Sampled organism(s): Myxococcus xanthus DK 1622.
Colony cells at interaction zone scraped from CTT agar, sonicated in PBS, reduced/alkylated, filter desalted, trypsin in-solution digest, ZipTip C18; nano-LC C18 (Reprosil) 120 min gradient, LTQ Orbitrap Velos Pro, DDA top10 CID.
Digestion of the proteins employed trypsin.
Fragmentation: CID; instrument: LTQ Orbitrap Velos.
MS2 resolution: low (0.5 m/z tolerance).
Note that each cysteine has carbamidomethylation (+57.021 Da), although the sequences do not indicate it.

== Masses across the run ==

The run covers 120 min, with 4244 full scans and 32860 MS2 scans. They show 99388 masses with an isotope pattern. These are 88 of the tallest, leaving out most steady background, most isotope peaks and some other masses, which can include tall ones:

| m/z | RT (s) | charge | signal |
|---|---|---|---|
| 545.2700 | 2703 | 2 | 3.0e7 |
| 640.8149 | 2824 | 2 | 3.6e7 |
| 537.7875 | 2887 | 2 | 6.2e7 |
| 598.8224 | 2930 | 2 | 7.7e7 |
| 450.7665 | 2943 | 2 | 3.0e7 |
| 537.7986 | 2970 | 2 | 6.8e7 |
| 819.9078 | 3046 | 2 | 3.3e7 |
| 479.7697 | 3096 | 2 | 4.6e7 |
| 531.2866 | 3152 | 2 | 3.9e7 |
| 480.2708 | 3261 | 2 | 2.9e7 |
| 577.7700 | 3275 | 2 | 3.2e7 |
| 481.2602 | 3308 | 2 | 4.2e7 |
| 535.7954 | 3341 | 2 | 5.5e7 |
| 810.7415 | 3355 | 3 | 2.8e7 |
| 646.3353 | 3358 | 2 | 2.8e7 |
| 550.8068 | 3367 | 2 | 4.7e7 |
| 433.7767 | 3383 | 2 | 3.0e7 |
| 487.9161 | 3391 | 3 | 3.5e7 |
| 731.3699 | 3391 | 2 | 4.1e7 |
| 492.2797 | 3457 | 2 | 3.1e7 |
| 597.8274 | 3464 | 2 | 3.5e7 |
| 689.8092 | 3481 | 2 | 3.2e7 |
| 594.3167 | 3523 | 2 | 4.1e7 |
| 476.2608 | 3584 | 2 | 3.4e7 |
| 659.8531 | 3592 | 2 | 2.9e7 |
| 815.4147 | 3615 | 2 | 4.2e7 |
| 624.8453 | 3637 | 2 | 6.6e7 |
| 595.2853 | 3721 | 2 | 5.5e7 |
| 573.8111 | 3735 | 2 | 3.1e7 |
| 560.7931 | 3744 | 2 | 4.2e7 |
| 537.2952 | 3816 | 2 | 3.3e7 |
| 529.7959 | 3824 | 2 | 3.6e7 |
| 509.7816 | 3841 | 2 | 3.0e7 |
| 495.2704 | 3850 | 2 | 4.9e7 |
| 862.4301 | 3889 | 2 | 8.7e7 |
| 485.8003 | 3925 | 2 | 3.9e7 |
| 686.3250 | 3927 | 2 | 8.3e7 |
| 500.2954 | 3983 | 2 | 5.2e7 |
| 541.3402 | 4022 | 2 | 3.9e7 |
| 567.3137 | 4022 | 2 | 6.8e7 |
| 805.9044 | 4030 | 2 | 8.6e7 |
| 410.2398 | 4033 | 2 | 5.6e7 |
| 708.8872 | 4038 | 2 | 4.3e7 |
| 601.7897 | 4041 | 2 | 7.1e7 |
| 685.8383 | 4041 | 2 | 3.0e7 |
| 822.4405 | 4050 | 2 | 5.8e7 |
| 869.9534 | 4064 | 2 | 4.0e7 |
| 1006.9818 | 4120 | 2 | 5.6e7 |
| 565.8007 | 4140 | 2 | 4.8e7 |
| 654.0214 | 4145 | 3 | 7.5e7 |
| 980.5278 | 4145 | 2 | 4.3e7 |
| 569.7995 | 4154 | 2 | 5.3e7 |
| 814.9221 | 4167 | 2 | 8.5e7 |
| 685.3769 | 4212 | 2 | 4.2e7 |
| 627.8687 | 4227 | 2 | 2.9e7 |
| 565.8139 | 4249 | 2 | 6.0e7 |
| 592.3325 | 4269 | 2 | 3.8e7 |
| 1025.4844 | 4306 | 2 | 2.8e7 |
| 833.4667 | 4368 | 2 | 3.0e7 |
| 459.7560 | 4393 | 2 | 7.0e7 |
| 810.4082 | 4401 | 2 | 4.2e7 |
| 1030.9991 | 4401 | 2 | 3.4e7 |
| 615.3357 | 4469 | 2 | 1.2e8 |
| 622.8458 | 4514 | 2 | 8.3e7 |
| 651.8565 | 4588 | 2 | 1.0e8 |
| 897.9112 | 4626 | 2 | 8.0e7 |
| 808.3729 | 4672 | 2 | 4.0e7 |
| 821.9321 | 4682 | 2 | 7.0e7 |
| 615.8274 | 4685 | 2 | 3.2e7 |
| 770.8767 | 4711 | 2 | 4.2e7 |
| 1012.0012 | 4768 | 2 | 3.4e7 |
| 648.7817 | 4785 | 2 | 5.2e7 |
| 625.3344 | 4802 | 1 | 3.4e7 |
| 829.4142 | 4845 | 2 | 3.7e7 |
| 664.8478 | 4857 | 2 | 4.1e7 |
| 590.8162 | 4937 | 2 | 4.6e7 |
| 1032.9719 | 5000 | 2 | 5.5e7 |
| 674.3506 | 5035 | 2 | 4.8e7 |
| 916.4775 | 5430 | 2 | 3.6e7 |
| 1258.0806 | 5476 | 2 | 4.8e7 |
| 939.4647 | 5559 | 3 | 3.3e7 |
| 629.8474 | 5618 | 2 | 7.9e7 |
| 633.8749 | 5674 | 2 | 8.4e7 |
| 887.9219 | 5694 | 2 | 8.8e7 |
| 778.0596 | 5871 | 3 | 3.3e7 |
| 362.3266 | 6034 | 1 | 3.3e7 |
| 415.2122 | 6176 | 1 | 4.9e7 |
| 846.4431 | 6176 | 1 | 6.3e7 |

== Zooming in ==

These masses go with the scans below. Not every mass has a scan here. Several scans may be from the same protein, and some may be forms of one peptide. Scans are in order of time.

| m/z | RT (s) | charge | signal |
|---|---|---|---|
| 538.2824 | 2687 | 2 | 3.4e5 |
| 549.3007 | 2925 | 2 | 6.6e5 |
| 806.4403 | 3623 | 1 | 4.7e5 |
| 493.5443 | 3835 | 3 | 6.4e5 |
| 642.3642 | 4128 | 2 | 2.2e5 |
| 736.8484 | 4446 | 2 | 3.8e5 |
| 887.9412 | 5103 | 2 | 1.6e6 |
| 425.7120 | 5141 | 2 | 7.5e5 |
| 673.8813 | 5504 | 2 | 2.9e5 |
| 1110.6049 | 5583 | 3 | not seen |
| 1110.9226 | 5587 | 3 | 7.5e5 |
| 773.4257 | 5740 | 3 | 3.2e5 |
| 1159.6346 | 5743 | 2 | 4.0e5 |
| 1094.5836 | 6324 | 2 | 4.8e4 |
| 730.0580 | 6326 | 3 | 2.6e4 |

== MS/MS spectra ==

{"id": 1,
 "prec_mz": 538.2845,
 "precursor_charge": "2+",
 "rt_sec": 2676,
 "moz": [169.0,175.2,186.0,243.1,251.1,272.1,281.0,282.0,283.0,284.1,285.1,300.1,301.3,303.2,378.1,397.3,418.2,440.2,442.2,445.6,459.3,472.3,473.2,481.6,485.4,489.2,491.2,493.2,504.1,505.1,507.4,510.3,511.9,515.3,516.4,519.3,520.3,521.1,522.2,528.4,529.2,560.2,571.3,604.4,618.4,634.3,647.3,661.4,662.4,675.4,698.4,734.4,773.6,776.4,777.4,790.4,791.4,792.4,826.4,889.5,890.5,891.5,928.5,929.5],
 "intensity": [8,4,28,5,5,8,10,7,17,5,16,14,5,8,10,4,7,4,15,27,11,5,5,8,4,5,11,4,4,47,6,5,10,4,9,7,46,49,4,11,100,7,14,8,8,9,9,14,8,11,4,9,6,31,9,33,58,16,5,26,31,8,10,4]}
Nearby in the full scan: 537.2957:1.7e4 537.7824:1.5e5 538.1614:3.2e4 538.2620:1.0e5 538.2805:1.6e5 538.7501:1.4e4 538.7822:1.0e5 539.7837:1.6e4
Marked peaks: p-H2O^2 = 529.2, y7 = 791.4, b5 = 505.1, y8 = 890.5, b2 = 186.0, y8^2 = 445.6, y7 13C = 792.4, b3 = 285.1, y4 = 442.2, y5 = 571.3, y6 = 734.4, b6 = 634.3, b2-NH3 = 169.0, y8 13C = 891.5, y1 = 175.2
Likeliest peptide: GQVGYEPAVR (probable) or GQVETYLHK isolated at M+1 (outside chance)

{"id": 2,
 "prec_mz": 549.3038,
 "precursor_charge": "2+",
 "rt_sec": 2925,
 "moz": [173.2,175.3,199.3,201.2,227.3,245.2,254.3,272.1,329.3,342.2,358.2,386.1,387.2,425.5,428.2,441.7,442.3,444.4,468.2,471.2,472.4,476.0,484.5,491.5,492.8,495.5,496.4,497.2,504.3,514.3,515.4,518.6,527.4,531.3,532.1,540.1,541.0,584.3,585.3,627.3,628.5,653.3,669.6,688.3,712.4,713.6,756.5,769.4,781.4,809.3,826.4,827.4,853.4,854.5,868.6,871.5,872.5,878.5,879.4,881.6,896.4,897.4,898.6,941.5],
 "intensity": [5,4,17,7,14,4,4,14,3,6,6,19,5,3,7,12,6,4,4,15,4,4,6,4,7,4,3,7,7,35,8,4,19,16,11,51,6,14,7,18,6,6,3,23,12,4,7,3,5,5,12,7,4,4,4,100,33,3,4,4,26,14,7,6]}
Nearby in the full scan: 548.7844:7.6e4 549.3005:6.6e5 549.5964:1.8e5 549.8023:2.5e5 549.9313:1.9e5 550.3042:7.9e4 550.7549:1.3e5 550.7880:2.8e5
Marked peaks: y7 = 871.5, p-H2O^2 = 540.1, y4 = 514.3, y7 13C = 872.5, y3 = 386.1, y5 = 627.3, a2 = 199.3, b4 = 471.2, y2 = 272.1, b2 = 227.3, b5 = 584.3, b7 = 826.4, b6 = 712.4, y4 13C = 515.4, y6 = 756.5, y4-NH3 = 497.2, b5 13C = 585.3, b7 13C = 827.4, y8^2 = 492.8, y5 13C = 628.5, b3 = 342.2, y3 13C = 387.2, b4 13C = 472.4, b6 13C = 713.6, y7-H2O = 853.4
Likeliest peptide: IIDEIQNPR (secure)

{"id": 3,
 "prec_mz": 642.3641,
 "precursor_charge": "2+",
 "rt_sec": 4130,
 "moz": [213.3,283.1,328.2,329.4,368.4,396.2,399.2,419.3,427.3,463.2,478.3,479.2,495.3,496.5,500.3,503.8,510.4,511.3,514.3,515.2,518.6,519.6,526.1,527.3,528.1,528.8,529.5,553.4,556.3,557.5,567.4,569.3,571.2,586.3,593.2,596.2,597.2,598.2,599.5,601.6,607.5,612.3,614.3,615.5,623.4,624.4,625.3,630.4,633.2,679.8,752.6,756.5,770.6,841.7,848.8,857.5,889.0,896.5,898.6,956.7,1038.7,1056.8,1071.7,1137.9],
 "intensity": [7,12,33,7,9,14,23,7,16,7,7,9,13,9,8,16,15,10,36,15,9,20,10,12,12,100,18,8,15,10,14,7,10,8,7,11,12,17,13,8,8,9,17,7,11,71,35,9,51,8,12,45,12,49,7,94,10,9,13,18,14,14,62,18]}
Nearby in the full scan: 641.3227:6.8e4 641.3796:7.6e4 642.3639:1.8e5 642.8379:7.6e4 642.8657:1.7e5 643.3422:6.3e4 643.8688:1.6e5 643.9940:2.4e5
Marked peaks: y8 = 857.5, y10 = 1071.7, p-H2O^2 = 633.2, y7 = 756.5, b3 = 328.2, a4 = 399.2, y9 = 956.7, b11 = 1137.9, b4 = 427.3, b5-H2O = 510.4, b10 = 1038.7, a5 = 500.3, b2 = 213.3, y11^2 = 593.2
Likeliest peptide: VLDVTDPANIVK (secure)

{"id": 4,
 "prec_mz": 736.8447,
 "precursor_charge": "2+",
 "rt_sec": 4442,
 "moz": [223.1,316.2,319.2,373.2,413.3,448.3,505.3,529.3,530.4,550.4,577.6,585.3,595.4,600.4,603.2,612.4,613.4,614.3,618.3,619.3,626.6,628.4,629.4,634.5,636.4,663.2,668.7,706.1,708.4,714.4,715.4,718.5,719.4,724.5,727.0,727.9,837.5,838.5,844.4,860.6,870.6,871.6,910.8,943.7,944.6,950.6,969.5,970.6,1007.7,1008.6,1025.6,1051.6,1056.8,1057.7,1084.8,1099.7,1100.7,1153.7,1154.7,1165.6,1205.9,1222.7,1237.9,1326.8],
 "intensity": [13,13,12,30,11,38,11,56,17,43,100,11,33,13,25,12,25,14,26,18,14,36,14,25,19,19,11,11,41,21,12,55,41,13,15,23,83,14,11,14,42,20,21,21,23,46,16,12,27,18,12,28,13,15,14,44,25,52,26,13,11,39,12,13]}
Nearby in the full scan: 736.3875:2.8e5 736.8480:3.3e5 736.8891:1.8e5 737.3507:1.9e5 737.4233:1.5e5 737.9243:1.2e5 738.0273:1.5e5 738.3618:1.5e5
Marked peaks: y7 = 837.5, y8 = 950.6, y6 = 708.4, y11 = 1222.7, y4 = 448.3, y5 = 595.4, y3-H2O = 373.2, y9 = 1051.6, b6-H2O = 618.3, p-H2O^2 = 727.9, b6 = 636.4, b8-H2O = 860.6, y7 13C = 838.5, b12 = 1326.8, y10 = 1165.6, b9 = 1025.6, b5-H2O = 505.3
Likeliest peptide: SYGNTIELFGDEK (secure)

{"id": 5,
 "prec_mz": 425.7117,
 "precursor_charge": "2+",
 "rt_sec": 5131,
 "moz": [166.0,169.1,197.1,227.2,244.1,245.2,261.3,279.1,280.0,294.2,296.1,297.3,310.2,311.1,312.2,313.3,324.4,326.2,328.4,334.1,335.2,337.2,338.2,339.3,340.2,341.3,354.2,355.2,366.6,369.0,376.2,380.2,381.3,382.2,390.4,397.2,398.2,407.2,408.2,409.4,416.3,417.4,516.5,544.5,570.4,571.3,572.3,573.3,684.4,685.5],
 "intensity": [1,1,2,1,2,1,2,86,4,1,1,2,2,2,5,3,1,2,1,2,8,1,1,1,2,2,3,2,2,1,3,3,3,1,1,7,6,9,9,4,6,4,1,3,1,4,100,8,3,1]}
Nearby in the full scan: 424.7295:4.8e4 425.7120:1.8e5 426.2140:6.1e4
Marked peaks: b5 = 572.3, y2 = 279.1, b5 13C = 573.3, b3 = 376.2
Likeliest peptide: PFMPVPY (uncertain)

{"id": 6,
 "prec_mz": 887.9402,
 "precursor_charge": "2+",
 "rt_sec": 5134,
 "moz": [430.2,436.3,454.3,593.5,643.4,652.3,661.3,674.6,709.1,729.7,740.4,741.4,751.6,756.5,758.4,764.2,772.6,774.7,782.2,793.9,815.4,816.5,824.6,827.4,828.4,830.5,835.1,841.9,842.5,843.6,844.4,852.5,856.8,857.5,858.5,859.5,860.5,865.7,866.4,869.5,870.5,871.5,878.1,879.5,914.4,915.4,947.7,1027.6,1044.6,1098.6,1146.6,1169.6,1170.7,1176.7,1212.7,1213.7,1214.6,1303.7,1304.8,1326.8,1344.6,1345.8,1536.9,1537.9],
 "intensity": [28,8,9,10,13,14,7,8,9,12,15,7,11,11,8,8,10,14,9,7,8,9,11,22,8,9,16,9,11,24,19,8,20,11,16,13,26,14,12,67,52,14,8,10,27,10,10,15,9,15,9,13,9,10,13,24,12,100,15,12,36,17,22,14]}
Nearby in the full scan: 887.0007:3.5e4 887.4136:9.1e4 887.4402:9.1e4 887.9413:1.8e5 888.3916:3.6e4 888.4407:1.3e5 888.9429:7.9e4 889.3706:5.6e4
Marked peaks: y12 = 1303.7, y7 = 860.5, y12 13C = 1304.8, y12^2 = 652.3, y7-H2O = 842.5, y8 = 947.7, y13^2 = 709.1, b5-H2O = 454.3, y16^2 = 852.5, y6 = 674.6
Likeliest peptide: ASISLPGDSSWNGVWAK (probable)

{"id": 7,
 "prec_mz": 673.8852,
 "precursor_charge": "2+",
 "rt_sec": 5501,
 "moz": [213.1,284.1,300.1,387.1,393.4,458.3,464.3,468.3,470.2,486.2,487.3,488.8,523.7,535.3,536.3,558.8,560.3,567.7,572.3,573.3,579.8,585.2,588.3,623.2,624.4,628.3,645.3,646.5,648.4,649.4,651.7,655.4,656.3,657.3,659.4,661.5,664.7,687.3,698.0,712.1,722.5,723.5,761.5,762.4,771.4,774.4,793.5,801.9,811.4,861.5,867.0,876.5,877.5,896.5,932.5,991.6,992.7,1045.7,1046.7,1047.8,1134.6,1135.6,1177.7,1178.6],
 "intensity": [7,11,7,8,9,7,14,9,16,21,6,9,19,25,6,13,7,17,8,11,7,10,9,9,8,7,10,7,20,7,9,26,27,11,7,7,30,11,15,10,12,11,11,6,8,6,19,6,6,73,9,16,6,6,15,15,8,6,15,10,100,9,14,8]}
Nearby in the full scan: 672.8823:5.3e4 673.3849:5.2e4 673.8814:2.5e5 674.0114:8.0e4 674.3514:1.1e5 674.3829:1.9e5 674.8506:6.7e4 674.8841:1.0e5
Marked peaks: y10 = 1134.6, y7 = 861.5, p-H2O^2 = 664.7, b5 = 486.2, y8 = 932.5, b5-H2O = 468.3, y10 13C = 1135.6, a4 = 387.1, b2 = 213.1, b3 = 300.1, a5 = 458.3, b5 13C = 487.3
Likeliest peptide: LVSDAPLYDLLK (secure)

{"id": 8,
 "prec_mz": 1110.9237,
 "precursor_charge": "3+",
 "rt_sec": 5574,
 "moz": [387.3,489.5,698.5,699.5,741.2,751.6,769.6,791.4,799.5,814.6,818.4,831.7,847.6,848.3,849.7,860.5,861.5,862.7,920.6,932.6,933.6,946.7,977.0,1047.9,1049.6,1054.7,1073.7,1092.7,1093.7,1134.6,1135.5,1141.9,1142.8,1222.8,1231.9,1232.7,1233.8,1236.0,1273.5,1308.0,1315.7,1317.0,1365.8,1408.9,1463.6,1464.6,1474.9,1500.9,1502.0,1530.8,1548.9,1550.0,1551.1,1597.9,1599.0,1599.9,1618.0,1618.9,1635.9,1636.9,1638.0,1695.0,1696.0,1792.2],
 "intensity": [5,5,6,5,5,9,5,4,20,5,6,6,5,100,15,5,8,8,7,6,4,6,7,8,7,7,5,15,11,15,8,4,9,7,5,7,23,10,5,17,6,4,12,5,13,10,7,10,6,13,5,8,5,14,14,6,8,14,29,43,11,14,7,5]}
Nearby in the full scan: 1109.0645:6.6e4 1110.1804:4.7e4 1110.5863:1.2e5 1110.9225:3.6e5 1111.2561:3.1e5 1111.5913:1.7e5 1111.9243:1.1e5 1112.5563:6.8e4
Marked peaks: y16^2 = 848.3, b16 = 1635.9, y11 = 1233.8, y15^2 = 799.5, y25^2 = 1308.0, y10 = 1134.6, b11-NH3 = 1092.7, y15 = 1597.9, y16 = 1695.0, y15 13C = 1599.0, b15-H2O = 1530.8, y28^2 = 1463.6, b11-NH3 13C = 1093.7, y14 = 1500.9, y7 = 861.5, y10 13C = 1135.5, y20^2 = 1054.7, y16 13C = 1696.0, b12 = 1222.8, b16^2 = 818.4, y14 13C = 1502.0, y18-H2O^2 = 946.7, y8 = 932.6, b4-H2O = 387.3
Likeliest peptide: TDSTPVDAPKPLPTQSPPPGLVSDAPLYDLLK isolated at M+1 (favoured)

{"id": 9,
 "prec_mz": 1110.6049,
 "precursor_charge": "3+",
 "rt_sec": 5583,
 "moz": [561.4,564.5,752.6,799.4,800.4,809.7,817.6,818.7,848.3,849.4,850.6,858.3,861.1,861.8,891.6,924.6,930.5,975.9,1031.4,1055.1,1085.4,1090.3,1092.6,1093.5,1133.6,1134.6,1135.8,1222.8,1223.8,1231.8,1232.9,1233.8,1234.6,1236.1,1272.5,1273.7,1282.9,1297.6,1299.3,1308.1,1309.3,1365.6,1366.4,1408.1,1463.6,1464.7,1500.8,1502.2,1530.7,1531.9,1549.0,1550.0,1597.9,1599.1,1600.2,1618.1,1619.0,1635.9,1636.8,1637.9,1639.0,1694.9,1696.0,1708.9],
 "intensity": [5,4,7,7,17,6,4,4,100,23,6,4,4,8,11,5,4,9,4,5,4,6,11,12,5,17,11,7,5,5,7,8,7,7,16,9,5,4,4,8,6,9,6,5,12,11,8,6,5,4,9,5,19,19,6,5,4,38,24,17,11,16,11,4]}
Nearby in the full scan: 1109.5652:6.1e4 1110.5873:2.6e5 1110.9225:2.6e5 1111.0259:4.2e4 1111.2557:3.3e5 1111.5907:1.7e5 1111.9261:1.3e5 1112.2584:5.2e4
Marked peaks: y16^2 = 848.3, b16 = 1635.9, b16 13C = 1636.8, y15 13C = 1599.1, y15 = 1597.9, y10 = 1134.6, y16 = 1694.9, y24^2 = 1272.5, y28^2 = 1463.6, y16 13C = 1696.0, y17^2 = 891.6, b11-NH3 = 1092.6, y28^3 = 975.9, y26^2 = 1365.6, b15 or y30-NH3^2 = 1549.0, y14 = 1500.8, y11 = 1233.8, y25^2 = 1308.1, b12 = 1222.8, y11 13C = 1234.6, b15-H2O = 1530.7
Likeliest peptide: TDSTPVDAPKPLPTQSPPPGLVSDAPLYDLLK (probable)

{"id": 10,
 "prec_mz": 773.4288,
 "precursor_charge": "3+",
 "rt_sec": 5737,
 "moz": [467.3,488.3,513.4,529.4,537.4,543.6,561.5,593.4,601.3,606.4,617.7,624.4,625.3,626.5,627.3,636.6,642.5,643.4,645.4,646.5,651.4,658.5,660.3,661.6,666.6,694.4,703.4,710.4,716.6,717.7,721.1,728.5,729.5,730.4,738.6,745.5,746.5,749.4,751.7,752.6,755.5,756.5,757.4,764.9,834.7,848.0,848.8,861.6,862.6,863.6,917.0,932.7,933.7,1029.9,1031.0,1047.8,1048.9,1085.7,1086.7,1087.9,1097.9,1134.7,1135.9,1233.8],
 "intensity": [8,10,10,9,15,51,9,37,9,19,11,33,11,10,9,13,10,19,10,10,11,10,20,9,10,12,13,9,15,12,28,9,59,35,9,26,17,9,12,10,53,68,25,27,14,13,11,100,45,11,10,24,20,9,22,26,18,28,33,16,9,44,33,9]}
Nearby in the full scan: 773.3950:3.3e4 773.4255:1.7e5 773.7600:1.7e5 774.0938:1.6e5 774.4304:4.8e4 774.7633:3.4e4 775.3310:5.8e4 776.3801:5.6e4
Against scan 7, this peptide measures about 971.51 Da heavier. Recurring here: that scan's y7, y8 and y10.
Marked peaks: y7 = 861.6, b15^2 = 729.5, b11^2 = 543.6, y7 13C = 862.6, y10 = 1134.7, b21^2 = 1086.7, y10 13C = 1135.9, b6 = 624.4, b11 = 1085.7, y9 = 1047.8, y8 = 932.7, b6-H2O = 606.4, y9 13C = 1048.9, b5 = 537.4, b17^2 = 834.7, y16^2 = 848.0, b13^2 = 636.6, y11^2 = 617.7, b6 13C = 625.3, y5 = 651.4, y11 = 1233.8
Likeliest peptide: PLPTQSPPPGLVSDAPLYDLLK (secure)

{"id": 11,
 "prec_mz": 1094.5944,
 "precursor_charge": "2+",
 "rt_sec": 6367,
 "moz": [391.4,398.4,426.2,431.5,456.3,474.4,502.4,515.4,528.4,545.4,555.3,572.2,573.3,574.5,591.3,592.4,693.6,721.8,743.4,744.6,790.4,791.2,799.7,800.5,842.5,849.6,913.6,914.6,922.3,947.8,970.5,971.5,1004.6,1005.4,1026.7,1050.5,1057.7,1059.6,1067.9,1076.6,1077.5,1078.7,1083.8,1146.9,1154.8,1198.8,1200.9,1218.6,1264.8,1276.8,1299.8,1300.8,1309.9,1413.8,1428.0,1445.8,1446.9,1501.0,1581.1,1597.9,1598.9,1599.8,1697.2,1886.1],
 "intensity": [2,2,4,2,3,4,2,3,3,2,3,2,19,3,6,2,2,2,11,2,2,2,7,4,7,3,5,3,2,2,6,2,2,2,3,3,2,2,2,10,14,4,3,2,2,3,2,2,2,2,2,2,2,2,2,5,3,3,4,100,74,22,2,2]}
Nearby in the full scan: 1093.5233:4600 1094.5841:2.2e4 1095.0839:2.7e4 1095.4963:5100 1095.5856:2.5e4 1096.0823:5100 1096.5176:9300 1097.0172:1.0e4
Marked peaks: y17 = 1597.9, y17 13C = 1598.9, y7 or b6-H2O = 573.3, a11 = 1077.5, y9 = 743.4, y17^2 = 799.7, y10 = 842.5, b6 = 591.3, b14 = 1445.8, b5-H2O = 474.4, y7-H2O = 555.3, y13 = 1198.8, y12 = 1083.8, b14 13C = 1446.9, y16 = 1501.0, y14 = 1299.8, b12 = 1218.6, y15 = 1413.8, y6 = 502.4, y9 13C = 744.6, y14 13C = 1300.8, b6 13C = 592.4
Likeliest peptide: FTVSGVPSNTDLQVGLAAGGGLK (secure)

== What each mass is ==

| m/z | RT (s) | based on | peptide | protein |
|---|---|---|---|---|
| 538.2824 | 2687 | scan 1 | GQVGYEPAVR | Alginate export domain-containing protein (Q1D1E8) |
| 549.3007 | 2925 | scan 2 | IIDEIQNPR | clpP1 (or a close relative) |
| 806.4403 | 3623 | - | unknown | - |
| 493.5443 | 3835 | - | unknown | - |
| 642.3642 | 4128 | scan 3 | VLDVTDPANIVK | Lipoprotein (Q1D1M8) |
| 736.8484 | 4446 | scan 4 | SYGNTIELFGDEK | trpS |
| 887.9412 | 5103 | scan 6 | ASISLPGDSSWNGVWAK | Lipoprotein (Q1D1M8) |
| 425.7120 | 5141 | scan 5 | PFMPVPY (uncertain) | clpP1 (or a close relative), if the peptide is right |
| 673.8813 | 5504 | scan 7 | LVSDAPLYDLLK | trpS |
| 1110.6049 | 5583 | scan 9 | TDSTPVDAPKPLPTQSPPPGLVSDAPLYDLLK | trpS |
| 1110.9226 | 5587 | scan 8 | TDSTPVDAPKPLPTQSPPPGLVSDAPLYDLLK isolated at M+1 (uncertain) | trpS, if the peptide is right |
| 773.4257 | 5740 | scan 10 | PLPTQSPPPGLVSDAPLYDLLK | trpS |
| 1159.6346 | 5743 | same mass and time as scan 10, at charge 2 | PLPTQSPPPGLVSDAPLYDLLK | trpS |
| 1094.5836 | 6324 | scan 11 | FTVSGVPSNTDLQVGLAAGGGLK | Uncharacterized protein (Q1CW98) |
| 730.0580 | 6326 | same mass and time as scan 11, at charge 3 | FTVSGVPSNTDLQVGLAAGGGLK | Uncharacterized protein (Q1CW98) |

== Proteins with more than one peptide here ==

- Scans 3 and 6: 2 peptides of Lipoprotein (MXAN_5293, Q1D1M8). These scans cover residues 288-304 and 458-469 of its 561 residues.
- Scans 4, 7, 9 and 10: 4 peptides of Tryptophan--tRNA ligase (trpS, Q1D5P9). These scans cover residues 210-222 and 233-264 of its 347 residues. Scan 8 may belong here too.